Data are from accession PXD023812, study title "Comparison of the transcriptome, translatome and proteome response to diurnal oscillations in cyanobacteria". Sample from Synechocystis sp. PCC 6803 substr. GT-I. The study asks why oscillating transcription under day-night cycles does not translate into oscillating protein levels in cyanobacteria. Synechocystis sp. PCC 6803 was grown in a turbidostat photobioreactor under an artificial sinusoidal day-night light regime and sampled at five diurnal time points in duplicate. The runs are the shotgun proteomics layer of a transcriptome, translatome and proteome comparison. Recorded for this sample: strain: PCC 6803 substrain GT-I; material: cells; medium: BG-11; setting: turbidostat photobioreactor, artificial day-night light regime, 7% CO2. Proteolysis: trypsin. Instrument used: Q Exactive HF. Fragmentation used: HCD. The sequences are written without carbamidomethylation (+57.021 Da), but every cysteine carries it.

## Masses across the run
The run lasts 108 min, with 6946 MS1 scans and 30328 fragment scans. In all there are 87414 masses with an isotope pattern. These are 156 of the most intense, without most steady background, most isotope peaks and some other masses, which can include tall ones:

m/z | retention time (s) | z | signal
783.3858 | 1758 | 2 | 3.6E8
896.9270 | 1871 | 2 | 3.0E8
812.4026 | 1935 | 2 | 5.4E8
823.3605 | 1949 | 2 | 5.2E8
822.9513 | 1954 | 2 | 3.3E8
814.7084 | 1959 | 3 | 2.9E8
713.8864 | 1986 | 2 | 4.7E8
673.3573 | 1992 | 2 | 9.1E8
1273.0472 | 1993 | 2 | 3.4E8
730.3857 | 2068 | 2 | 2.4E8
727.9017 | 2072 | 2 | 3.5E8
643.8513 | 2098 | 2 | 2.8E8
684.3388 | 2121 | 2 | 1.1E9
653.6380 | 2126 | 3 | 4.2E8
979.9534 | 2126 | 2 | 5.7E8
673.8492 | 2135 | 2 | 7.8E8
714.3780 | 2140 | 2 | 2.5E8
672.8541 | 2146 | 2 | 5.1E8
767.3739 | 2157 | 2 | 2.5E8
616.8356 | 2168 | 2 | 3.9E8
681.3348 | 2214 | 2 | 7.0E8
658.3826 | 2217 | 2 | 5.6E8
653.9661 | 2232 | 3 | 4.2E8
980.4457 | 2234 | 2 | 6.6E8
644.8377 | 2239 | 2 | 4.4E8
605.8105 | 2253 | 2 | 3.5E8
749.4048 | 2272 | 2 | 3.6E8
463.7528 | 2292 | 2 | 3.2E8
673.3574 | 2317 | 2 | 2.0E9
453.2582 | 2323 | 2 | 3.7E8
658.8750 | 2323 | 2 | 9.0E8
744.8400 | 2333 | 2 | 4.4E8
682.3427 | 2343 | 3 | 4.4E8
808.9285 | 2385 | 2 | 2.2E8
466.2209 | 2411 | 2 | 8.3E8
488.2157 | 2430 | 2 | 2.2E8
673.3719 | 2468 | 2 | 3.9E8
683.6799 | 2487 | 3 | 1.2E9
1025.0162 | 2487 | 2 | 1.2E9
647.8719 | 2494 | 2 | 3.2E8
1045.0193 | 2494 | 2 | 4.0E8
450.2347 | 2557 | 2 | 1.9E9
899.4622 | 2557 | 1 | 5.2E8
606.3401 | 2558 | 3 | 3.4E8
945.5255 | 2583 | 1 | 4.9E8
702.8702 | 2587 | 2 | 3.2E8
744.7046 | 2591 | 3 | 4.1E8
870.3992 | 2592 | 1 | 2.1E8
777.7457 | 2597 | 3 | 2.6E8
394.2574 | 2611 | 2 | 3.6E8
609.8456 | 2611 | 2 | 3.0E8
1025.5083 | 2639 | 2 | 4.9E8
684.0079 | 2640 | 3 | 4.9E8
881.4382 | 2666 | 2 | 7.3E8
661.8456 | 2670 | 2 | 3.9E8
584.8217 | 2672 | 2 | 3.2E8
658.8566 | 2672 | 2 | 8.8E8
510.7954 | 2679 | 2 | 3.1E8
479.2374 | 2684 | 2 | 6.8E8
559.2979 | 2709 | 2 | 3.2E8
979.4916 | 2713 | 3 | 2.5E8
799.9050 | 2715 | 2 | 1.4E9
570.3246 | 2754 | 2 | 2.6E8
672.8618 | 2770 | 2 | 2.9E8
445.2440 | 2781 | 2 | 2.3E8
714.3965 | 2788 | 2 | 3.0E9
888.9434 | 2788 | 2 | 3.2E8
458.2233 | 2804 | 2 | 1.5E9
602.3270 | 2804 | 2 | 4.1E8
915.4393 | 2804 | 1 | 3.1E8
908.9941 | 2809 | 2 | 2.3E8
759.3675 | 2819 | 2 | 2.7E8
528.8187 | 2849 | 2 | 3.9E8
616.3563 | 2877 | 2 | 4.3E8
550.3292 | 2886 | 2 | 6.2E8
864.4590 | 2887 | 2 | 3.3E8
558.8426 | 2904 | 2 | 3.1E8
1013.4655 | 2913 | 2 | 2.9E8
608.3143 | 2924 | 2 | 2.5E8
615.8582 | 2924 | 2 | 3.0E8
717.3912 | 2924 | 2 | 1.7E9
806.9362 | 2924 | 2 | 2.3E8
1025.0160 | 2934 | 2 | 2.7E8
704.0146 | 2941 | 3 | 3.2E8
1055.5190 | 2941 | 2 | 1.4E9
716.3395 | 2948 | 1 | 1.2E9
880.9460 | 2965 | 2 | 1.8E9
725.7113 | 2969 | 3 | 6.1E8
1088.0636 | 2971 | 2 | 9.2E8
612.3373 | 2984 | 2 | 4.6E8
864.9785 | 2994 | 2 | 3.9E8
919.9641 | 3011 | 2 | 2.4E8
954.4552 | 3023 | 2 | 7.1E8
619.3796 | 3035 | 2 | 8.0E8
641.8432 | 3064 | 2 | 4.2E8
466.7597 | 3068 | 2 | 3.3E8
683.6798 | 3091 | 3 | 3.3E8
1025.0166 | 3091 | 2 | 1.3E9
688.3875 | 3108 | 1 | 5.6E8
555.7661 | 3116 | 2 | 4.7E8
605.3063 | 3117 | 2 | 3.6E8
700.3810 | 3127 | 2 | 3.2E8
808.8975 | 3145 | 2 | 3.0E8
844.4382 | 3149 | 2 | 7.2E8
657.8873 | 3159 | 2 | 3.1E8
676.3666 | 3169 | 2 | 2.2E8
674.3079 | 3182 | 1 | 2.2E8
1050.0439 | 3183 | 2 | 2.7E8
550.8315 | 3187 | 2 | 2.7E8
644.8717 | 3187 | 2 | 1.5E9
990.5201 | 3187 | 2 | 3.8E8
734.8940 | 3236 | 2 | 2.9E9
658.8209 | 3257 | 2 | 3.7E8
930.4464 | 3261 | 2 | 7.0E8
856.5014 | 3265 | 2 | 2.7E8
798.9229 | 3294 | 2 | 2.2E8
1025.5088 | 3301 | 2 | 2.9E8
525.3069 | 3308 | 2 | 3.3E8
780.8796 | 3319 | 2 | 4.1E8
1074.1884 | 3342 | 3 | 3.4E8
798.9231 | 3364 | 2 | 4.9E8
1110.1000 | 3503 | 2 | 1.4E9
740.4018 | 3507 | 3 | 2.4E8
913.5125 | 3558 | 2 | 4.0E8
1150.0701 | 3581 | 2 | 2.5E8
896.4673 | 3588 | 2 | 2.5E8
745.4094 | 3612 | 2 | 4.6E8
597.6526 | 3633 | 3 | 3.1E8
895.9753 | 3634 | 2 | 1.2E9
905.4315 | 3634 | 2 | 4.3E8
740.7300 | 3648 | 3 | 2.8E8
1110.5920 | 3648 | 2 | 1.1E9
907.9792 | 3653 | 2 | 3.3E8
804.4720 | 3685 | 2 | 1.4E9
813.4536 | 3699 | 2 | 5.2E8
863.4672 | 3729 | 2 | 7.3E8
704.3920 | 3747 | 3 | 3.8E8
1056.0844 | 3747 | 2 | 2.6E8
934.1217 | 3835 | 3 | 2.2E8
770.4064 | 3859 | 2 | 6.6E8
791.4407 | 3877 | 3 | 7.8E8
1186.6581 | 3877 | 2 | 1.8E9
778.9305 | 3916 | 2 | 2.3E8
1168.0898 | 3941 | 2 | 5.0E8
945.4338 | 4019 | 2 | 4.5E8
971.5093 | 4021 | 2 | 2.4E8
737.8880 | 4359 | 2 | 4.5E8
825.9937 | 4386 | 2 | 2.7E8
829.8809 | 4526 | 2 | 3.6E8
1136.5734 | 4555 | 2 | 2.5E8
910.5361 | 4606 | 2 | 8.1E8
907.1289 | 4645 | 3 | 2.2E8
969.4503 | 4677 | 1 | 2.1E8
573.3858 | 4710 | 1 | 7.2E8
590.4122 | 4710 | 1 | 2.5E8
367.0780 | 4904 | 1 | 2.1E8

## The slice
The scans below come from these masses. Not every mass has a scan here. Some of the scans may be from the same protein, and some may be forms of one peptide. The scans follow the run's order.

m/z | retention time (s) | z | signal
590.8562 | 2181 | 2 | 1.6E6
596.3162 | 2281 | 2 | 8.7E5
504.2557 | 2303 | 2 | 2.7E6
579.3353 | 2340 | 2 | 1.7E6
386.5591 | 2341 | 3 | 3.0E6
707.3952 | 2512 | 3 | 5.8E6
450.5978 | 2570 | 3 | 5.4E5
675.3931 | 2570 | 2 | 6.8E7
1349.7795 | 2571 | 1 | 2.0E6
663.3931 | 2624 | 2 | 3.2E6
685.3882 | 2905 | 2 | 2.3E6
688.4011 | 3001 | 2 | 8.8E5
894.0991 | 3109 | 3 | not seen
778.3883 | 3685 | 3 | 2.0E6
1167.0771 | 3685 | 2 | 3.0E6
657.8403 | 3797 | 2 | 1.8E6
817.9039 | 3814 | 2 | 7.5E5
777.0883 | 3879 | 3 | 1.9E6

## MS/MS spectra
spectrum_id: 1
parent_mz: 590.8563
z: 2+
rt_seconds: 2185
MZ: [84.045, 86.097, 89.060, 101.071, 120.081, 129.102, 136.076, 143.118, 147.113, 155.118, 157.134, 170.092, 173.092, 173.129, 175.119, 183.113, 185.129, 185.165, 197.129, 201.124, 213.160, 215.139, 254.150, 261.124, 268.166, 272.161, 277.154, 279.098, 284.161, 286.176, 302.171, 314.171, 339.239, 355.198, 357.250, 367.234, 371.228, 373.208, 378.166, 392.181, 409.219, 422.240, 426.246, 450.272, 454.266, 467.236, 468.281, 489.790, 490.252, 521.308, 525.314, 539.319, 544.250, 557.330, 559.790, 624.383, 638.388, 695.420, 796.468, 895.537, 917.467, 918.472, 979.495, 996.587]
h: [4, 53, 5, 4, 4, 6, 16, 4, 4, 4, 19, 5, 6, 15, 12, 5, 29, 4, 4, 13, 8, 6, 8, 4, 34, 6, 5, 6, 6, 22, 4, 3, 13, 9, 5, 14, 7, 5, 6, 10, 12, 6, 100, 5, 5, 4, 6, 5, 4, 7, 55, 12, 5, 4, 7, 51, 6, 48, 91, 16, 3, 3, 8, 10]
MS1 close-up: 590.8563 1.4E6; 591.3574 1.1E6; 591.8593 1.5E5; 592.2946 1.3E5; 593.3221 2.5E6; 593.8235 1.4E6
Best hit: LATVTAVVPPGR, probability 99%
Protein: Alpha-D-glucose-1-phosphate cytidylyltransferase (rfbF, P72885)
Identified fragments: imm L/I (86.097) | a2 (157.134) | int. AT (173.092) | int. TV-CO (173.129) | y1 (175.119) | int. TV-H2O (183.113) | b2 (185.129) | int. VP (197.129) | int. TV (201.124) | int. ATV-H2O (254.150) | b3-H2O (268.166) | int. ATV (272.161) | int. TVT-H2O (284.161) | b3 (286.176) | int. TVT (302.171) | b4-H2O (367.234) | int. VTAV (371.228) | int. ATVT (373.208) | y4-NH3 (409.219) | y4 (426.246) | b5-H2O (468.281) | y10-H2O^2+ (489.790) | y5 (525.314) | b6-H2O (539.319) | b6 (557.330) | y6 (624.383) | b7-H2O (638.388) | y7 (695.420) | y8 (796.468) | y9 (895.537) | y10 (996.587)

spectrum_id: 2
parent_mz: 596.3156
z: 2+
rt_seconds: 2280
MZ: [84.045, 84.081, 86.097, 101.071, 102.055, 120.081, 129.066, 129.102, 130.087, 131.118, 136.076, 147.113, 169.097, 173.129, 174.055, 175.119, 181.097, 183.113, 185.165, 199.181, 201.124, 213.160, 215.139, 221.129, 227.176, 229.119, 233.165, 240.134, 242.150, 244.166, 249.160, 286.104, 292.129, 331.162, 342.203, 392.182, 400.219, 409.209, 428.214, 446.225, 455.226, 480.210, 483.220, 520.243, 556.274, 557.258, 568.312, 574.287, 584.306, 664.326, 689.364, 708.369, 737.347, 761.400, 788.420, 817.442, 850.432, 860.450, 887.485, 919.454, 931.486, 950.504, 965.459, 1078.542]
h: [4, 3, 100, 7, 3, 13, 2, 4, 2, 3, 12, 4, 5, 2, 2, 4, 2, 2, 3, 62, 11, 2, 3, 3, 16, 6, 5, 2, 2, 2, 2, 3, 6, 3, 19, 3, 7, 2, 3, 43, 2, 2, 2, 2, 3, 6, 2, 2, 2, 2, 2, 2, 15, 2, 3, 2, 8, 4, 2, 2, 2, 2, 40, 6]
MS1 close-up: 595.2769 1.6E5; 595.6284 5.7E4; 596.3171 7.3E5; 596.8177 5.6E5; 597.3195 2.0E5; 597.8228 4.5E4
Best hit: IIDIYQPS(fo)SK, probability 45%; else IIDIYQPSS(fo)K, probability 45%
Protein: Small ribosomal subunit protein uS10 (rpsJ, P74226)
Identified fragments (top candidate): imm Q-NH3 (84.045) | imm K-NH3 (84.081) | imm L/I (86.097) | imm Q (101.071) | y1-H2O (129.102) | y1-NH3 (130.087) | imm Y (136.076) | y1 (147.113) | a2 (199.181) | int. ID-CO (201.124) | b2 (227.176) | int. ID (229.119) | int. YQ (292.129) | y3-H2O (331.162) | b3 (342.203) | int. DIY (392.182) | y4-H2O (428.214) | y4 (446.225) | int. DIYQ (520.243) | y5-H2O (556.274) | y5-NH3 (557.258) | y5 (574.287) | y6 (737.347) | y7 (850.432) | y8 (965.459) | y9 (1078.542)

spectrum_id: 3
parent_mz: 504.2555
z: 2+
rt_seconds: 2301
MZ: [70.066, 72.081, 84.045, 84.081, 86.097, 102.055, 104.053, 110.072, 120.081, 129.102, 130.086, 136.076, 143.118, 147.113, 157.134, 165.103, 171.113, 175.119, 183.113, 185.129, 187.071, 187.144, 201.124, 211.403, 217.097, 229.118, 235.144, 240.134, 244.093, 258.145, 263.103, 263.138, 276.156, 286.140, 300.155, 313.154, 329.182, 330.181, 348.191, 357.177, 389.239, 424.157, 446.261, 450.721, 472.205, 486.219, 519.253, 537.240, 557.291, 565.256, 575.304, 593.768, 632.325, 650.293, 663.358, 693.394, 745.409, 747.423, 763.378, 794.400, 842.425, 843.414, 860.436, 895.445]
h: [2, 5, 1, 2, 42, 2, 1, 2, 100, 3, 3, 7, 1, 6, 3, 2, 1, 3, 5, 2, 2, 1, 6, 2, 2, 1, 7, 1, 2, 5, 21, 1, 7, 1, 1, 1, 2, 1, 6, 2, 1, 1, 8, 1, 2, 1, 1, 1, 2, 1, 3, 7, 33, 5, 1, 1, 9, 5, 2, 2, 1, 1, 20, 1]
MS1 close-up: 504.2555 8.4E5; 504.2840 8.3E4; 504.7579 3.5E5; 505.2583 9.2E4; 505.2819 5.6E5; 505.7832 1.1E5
Best hit: unidentified

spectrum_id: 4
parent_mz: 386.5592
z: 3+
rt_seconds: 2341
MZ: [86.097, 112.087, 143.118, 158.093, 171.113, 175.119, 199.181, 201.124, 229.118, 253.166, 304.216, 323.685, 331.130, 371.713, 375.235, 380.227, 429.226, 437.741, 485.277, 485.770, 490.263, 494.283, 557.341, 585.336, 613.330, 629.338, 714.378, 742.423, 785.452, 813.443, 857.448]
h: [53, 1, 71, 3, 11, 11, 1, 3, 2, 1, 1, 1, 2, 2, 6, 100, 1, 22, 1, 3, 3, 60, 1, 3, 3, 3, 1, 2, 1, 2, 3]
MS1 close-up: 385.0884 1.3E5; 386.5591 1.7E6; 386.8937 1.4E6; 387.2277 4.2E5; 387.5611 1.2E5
Best hit: GLLDIRDTVR, probability 99%
Protein: Sulfolipid biosynthesis protein SqdB (sqdB, P73128)
Identified fragments: imm L/I (86.097) | imm R-NH3 (112.087) | a2 (143.118) | y1-NH3 (158.093) | b2 (171.113) | y1 (175.119) | int. TV (201.124) | int. LD (229.118) | y5^2+ (323.685) | y6-NH3^2+ (371.713) | y3 (375.235) | y6^2+ (380.227) | y7-NH3^2+ (429.226) | y7^2+ (437.741) | y8-H2O^2+ (485.277) | y8-NH3^2+ (485.770) | y4 (490.263) | y8^2+ (494.283) | y5-NH3 (629.338) | y6-NH3 (742.423) | y7-NH3 (857.448)

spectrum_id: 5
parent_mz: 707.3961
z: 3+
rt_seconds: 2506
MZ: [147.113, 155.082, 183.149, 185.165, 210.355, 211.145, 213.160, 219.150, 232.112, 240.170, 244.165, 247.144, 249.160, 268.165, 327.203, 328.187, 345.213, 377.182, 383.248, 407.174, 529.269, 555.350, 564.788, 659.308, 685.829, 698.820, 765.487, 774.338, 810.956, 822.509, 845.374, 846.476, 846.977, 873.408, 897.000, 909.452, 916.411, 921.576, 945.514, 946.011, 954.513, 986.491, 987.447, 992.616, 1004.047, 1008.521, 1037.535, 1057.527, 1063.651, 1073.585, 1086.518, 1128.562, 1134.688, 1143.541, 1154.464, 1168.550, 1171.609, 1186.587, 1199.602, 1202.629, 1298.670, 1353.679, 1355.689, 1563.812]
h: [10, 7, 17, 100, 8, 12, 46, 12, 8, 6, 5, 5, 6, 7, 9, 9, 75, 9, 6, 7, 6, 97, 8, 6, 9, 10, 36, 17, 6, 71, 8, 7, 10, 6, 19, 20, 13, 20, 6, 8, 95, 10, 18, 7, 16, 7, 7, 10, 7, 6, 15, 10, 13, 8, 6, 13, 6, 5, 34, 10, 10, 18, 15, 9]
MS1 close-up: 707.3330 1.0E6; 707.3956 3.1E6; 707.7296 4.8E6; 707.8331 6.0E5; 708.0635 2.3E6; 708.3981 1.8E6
Best hit: IVDTAN(deam)RTNAAAVGPIPLPTK, probability 55%; else IVDTANRTN(deam)AAAVGPIPLPTK, probability 40%
Protein: Small ribosomal subunit protein uS10 (rpsJ, P74226)
Identified fragments (top candidate): y1 (147.113) | int. GP (155.082) | int. PI-CO (183.149) | a2 (185.165) | int. PI (211.145) | b2 (213.160) | int. GPI (268.165) | y3-H2O (327.203) | b3 (328.187) | y3 (345.213) | y7^2+ (383.248) | b10^2+ (529.269) | y5 (555.350) | b11^2+ (564.788) | y7 (765.487) | y16^2+ (810.956) | y8 (822.509) | y17^2+ (846.476) | y17^2+ M+1 (846.977) | y18^2+ (897.000) | y9 (921.576) | y19-H2O^2+ (945.514) | y19-H2O^2+ M+1 (946.011) | y19^2+ (954.513) | b9 (986.491) | y10 (992.616) | y20^2+ (1004.047) | b10 (1057.527) | y11 (1063.651) | b11 (1128.562) | y12 (1134.688) | a12 (1171.609) | b12 (1199.602) | b13 (1298.670) | b14 (1355.689)

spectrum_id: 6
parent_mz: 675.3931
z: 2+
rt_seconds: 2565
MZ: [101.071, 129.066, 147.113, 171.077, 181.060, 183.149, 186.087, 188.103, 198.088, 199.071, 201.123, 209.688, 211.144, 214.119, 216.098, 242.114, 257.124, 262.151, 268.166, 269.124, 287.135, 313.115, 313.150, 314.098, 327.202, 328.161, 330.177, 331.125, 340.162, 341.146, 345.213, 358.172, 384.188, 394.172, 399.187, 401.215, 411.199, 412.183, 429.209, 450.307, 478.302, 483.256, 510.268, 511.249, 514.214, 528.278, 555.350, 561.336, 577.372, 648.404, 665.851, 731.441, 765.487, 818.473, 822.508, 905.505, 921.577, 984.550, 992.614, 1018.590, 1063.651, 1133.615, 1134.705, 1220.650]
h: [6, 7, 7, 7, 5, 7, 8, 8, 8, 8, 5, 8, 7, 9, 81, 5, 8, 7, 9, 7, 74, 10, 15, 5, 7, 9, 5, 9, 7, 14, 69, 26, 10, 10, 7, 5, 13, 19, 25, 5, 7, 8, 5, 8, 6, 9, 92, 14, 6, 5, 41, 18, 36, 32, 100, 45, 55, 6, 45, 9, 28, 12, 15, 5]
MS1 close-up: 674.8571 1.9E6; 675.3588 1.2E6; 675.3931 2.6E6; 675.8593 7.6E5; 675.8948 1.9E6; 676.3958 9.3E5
Best hit: TNAAAVGPIPLPTK, probability 99%
Protein: Small ribosomal subunit protein uS10 (rpsJ, P74226)
Identified fragments: y1 (147.113) | int. PI-CO (183.149) | int. NA (186.087) | a2 (188.103) | b2-H2O (198.088) | b2-NH3 (199.071) | int. PI (211.144) | int. AAA (214.119) | b2 (216.098) | int. NAA (257.124) | int. GPI (268.166) | b3-H2O (269.124) | b3 (287.135) | y3-H2O (327.202) | int. NAAA (328.161) | a4 (330.177) | b4-H2O (340.162) | b4-NH3 (341.146) | y3 (345.213) | b4 (358.172) | a5 (401.215) | b5-H2O (411.199) | b5-NH3 (412.183) | b5 (429.209) | b6-H2O (510.268) | b6-NH3 (511.249) | b6 (528.278) | y5 (555.350) | y7 (765.487) | y8 (822.508) | y9 (921.577) | y10 (992.614) | y11 (1063.651)
Likely interfering peptide: QSDLSSGLSLVSR, charge 2, m/z 674.86; its peaks: y2 (262.151) | b3 (331.125) | y5 (561.336) | y7 (731.441) | y8 (818.473) | y9 (905.505) | y10 (1018.590) | y11 (1133.615) | y12 (1220.650)

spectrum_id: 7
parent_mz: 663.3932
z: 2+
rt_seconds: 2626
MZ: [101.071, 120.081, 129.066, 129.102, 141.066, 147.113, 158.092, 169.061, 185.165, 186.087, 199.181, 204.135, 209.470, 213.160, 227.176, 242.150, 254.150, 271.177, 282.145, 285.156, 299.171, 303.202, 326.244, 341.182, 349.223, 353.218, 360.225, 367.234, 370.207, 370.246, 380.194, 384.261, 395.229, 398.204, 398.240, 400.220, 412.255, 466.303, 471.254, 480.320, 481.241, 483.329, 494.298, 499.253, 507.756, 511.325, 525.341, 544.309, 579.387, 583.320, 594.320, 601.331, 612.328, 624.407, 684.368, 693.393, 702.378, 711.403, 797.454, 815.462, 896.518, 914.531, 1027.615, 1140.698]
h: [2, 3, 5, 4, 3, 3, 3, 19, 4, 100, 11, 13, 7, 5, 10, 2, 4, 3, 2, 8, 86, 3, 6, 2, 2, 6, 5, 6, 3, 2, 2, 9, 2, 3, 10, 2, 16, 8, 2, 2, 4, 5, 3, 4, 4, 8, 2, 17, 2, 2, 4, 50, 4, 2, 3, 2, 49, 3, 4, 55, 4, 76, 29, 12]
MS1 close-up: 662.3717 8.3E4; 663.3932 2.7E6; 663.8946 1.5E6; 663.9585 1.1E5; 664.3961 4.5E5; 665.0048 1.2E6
Best hit: GQLIVLTGPSGVGK, probability 99%
Protein: Guanylate kinase (gmk, P72648)
Identified fragments: imm Q (101.071) | y1-H2O (129.102) | y1 (147.113) | a2 (158.092) | b2-NH3 (169.061) | int. IV-CO (185.165) | b2 (186.087) | int. LI-CO (199.181) | y2 (204.135) | int. IV (213.160) | int. LI (227.176) | int. QL (242.150) | a3 (271.177) | b3-NH3 (282.145) | b3 (299.171) | y3 (303.202) | int. LIV (326.244) | int. PSGV (341.182) | y4 (360.225) | a4 (384.261) | b4-NH3 (395.229) | int. PSGVG (398.204) | b4 (412.255) | a5 (483.329) | b5-NH3 (494.298) | b5 (511.325) | y6 (544.309) | y7-H2O (583.320) | y7 (601.331) | b6 (624.407) | y8-H2O (684.368) | y8 (702.378) | y9-H2O (797.454) | y9 (815.462) | y10-H2O (896.518) | y10 (914.531) | y11 (1027.615) | y12 (1140.698)

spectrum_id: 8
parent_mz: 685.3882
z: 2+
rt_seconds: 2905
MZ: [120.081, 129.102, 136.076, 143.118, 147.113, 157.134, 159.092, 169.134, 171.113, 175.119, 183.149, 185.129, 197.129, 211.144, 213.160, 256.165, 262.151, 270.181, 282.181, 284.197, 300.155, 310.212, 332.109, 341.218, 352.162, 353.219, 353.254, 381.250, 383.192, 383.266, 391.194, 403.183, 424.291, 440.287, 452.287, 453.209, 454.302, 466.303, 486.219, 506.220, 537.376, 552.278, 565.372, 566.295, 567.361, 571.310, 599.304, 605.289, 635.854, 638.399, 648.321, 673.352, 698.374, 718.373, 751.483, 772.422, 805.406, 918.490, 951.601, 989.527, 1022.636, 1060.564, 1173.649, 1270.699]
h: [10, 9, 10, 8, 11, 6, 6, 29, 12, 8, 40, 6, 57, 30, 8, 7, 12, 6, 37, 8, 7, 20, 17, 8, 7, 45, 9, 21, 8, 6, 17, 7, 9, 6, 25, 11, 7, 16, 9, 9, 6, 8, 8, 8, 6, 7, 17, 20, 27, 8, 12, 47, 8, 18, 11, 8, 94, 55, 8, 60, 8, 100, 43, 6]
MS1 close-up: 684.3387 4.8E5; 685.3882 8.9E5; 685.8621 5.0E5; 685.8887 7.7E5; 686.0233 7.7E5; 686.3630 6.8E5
Best hit: VPIAAISIVDESR, probability 99%
Protein: Slr1143 protein (slr1143, P73272)
Identified fragments: int. IA-CO (157.134) | a2 (169.134) | y1 (175.119) | int. PI-CO (183.149) | int. IA (185.129) | b2 (197.129) | int. PI (211.144) | int. IV (213.160) | int. IAA (256.165) | y2 (262.151) | int. PIA (282.181) | b3 (310.212) | int. DES (332.109) | int. PIAA (353.219) | a4 (353.254) | b4 (381.250) | y3 (391.194) | a5 (424.291) | b5 (452.287) | int. PIAAI (466.303) | y4 (506.220) | a6 (537.376) | b6 (565.372) | y5 (605.289) | y12^2+ (635.854) | y6 (718.373) | y7 (805.406) | y8 (918.490) | y9 (989.527) | y10 (1060.564) | y11 (1173.649) | y12 (1270.699)

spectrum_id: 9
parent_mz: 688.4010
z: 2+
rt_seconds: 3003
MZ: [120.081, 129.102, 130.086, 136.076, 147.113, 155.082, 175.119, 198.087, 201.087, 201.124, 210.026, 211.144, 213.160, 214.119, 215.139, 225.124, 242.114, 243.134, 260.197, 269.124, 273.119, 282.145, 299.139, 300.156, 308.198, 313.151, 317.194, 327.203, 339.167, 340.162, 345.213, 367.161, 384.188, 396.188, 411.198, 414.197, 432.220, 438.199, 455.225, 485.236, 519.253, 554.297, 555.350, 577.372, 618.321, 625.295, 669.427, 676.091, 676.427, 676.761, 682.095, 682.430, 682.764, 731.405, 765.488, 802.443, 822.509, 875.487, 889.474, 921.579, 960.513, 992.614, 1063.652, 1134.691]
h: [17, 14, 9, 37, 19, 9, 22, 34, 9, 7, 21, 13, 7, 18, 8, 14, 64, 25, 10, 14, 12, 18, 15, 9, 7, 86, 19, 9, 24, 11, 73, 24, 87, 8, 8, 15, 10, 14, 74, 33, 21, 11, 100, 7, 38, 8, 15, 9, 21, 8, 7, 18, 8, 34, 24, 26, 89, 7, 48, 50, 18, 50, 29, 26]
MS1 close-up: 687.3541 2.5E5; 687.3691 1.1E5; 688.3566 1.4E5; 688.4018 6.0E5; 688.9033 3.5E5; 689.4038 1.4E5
Against scan 6, the neutral mass is about 26.02 Da heavier. Recurring here: that scan's y1, y3, y5, y7, y8, y9, y10 and y11. Shifted by that mass: scan 6's b2 to 242.114, b3 to 313.151, b4 to 384.188, b5 to 455.225, b6 to 554.297.
Best hit: (+26)-TNAAAVGPIPLPTK, probability 85%
Protein: Small ribosomal subunit protein uS10 (rpsJ, P74226)
Identified fragments: y1-H2O (129.102) | y1-NH3 (130.086) | y1 (147.113) | int. GP (155.082) | int. PI (211.144) | a2 (214.119) | b2 (242.114) | int. PIP (308.198) | b3 (313.151) | y3-H2O (327.203) | y3 (345.213) | b4-NH3 (367.161) | b4 (384.188) | b5-NH3 (438.199) | b5 (455.225) | b6 (554.297) | y5 (555.350) | y7 (765.488) | y8 (822.509) | y9 (921.579) | y10 (992.614) | y11 (1063.652) | y12 (1134.691)

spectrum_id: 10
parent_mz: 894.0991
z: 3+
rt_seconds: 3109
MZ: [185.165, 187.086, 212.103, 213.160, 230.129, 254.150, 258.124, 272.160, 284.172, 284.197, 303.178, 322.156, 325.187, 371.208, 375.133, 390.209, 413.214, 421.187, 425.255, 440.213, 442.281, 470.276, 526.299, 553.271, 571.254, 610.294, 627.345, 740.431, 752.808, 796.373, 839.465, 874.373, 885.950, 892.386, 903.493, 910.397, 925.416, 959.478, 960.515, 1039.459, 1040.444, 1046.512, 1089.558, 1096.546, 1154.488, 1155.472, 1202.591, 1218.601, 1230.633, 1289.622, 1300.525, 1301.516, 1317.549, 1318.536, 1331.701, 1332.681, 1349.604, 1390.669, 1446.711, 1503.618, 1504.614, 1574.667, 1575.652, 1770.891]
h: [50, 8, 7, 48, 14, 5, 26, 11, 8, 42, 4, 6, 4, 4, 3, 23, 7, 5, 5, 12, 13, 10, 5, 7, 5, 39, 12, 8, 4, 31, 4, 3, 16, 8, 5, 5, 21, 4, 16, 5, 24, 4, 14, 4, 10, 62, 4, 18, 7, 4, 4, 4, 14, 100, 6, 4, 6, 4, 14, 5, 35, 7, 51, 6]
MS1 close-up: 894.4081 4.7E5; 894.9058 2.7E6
Best hit: LGTMGEYGTPNIDIEEGYITIEHK, probability 99%
Protein: Sulfolipid biosynthesis protein SqdB (sqdB, P73128)
Identified fragments: b3-H2O (254.150) | b3 (272.160) | y2 (284.172) | y3 (413.214) | y4 (526.299) | b6-H2O (571.254) | y5 (627.345) | y6 (740.431) | y15^2+ (885.950) | b9-H2O (892.386) | y7 (903.493) | b9 (910.397) | y8 (960.515) | y18^2+ (1046.512) | y9 (1089.558) | y10 (1218.601) | b13 (1349.604) | y12 (1446.711) | y15 (1770.891)

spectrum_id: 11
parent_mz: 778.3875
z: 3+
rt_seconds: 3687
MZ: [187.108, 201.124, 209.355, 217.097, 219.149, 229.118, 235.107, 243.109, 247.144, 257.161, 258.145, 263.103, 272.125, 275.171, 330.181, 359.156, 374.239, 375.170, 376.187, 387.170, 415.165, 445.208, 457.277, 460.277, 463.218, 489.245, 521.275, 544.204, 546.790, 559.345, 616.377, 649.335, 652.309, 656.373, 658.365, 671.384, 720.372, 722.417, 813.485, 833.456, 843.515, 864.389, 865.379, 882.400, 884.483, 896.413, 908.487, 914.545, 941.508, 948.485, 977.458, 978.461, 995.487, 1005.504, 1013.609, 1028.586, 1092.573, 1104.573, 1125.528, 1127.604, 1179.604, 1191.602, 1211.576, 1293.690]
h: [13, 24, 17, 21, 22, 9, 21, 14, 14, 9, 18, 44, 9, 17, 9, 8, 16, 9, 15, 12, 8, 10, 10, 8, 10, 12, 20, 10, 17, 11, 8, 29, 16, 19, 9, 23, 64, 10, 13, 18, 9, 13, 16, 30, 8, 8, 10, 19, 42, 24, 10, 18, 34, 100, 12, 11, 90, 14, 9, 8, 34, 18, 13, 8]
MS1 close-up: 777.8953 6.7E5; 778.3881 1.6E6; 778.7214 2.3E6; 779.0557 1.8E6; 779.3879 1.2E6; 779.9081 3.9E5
Best hit: VFNQYTELFSVGDLAQM(ox)VQK, probability 99%
Protein: Sulfolipid biosynthesis protein SqdB (sqdB, P73128)
Identified fragments: int. SV (187.108) | int. DL-CO (201.124) | int. FS-H2O (217.097) | a2 (219.149) | int. DL (229.118) | int. FS (235.107) | int. NQ (243.109) | b2 (247.144) | y2-H2O (257.161) | y2-NH3 (258.145) | int. VGD (272.125) | y2 (275.171) | int. SVGD (359.156) | y3 (374.239) | int. QM(ox)V (375.170) | y4-CH4SO (457.277) | b4 (489.245) | y4 (521.275) | y5 (649.335) | b5 (652.309) | y6-CH4SO (656.373) | y6 (720.372) | y7 (833.456) | b7-H2O (864.389) | b7-NH3 (865.379) | b7 (882.400) | y8-CH4SO (884.483) | y9-CH4SO (941.508) | y8 (948.485) | b8-NH3 (978.461) | b8 (995.487) | y9 (1005.504) | y10 (1104.573) | b9-NH3 (1125.528) | y11-CH4SO (1127.604) | y11 (1191.602) | b10-H2O (1211.576)

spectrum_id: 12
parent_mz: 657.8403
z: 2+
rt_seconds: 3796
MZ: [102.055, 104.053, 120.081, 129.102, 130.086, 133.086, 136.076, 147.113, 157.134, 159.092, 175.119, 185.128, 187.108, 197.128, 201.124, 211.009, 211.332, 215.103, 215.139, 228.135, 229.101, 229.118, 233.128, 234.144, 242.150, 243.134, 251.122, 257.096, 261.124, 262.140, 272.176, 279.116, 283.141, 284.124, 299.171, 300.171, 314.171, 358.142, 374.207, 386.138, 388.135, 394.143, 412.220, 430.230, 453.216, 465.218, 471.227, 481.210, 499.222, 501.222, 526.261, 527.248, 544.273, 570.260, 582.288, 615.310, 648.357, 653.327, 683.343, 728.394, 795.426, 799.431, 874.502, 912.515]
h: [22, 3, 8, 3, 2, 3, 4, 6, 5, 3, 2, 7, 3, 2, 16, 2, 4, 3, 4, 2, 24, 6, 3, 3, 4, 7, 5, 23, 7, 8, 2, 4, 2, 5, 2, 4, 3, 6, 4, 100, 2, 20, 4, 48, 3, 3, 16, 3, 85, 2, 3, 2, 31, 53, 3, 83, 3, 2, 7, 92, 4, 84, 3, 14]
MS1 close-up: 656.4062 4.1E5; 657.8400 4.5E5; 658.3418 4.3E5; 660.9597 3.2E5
Best hit: CIELAIANPADK, probability 99%
Protein: Sulfolipid biosynthesis protein SqdB (sqdB, P73128)
Identified fragments: imm E (102.055) | y1-H2O (129.102) | y1-NH3 (130.086) | y1 (147.113) | int. LA-CO (157.134) | int. LA (185.128) | int. IE-CO (215.139) | int. IE (243.134) | y2 (262.140) | int. ANP (283.141) | int. PAD (284.124) | int. IAN (299.171) | int. ELA (314.171) | y4-H2O (412.220) | y4 (430.230) | y5-H2O (526.261) | y5-NH3 (527.248) | y5 (544.273) | y6 (615.310) | y7 (728.394) | y8 (799.431) | y9 (912.515)

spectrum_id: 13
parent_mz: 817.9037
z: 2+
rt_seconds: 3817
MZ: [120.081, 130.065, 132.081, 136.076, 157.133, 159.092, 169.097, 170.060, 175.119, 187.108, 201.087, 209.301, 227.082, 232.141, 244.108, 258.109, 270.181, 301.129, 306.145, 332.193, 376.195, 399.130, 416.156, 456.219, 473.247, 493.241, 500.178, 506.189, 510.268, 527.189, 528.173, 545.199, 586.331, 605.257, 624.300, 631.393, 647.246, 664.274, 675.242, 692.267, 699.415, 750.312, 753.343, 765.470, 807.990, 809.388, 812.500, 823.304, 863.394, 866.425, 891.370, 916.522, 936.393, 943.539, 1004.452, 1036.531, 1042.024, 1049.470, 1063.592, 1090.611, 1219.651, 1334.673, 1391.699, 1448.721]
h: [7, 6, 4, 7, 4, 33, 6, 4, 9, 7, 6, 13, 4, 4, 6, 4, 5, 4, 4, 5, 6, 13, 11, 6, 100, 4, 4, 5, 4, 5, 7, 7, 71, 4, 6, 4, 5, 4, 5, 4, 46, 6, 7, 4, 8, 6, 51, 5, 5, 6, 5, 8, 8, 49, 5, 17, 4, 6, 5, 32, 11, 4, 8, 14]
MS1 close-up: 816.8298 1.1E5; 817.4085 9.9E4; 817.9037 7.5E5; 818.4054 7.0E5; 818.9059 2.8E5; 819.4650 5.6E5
Best hit: WGGDEFMLILPGSGR, probability 99%
Protein: Slr1143 protein (slr1143, P73272)
Identified fragments: imm F (120.081) | imm W (159.092) | y1 (175.119) | y2 (232.141) | b2 (244.108) | b3 (301.129) | y4 (376.195) | b4 (416.156) | y5-NH3 (456.219) | y5 (473.247) | b5-H2O (527.189) | b5 (545.199) | y6 (586.331) | a6 (664.274) | b6 (692.267) | y7 (699.415) | parent-NH3^2+ (809.388) | y8 (812.500) | b7 (823.304) | b8 (936.393) | y9 (943.539) | b9 (1049.470) | y10 (1090.611) | y11 (1219.651) | y12 (1334.673) | y13 (1391.699) | y14 (1448.721)

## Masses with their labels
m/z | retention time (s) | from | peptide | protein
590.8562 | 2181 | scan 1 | LATVTAVVPPGR | rfbF
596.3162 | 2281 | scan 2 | IIDIYQPS(fo)SK (site uncertain) | rpsJ
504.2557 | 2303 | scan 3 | unassigned | -
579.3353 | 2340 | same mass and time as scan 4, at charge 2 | GLLDIRDTVR | sqdB
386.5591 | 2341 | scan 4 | GLLDIRDTVR | sqdB
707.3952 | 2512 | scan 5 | IVDTAN(deam)RTNAAAVGPIPLPTK (site uncertain) | rpsJ
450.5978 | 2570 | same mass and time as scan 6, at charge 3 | TNAAAVGPIPLPTK | rpsJ
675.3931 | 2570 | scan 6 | TNAAAVGPIPLPTK | rpsJ
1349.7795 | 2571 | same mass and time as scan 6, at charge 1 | TNAAAVGPIPLPTK | rpsJ
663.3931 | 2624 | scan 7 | GQLIVLTGPSGVGK | gmk
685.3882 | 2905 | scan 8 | VPIAAISIVDESR | Slr1143 protein (P73272)
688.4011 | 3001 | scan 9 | (+26)-TNAAAVGPIPLPTK | rpsJ
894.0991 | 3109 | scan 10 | LGTMGEYGTPNIDIEEGYITIEHK | sqdB
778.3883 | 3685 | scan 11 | VFNQYTELFSVGDLAQM(ox)VQK | sqdB
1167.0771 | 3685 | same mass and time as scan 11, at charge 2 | VFNQYTELFSVGDLAQM(ox)VQK | sqdB
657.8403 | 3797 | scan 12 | CIELAIANPADK | sqdB
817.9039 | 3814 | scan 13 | WGGDEFMLILPGSGR | Slr1143 protein (P73272)
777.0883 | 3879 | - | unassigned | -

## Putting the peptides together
- Scans 2, 5, 6 and 9: 3 peptides of Small ribosomal subunit protein uS10 (rpsJ, P74226). These scans cover residues 28-48 and 76-85 of its 105 residues.
- Scans 4, 10, 11 and 12: 4 peptides of Sulfolipid biosynthesis protein SqdB (sqdB, P73128). These scans cover residues 142-165, 263-284 and 289-308 of its 383 residues.
- Scans 8 and 13: 2 peptides of Slr1143 protein (slr1143, P73272). These scans cover residues 43-55 and 258-272 of its 343 residues.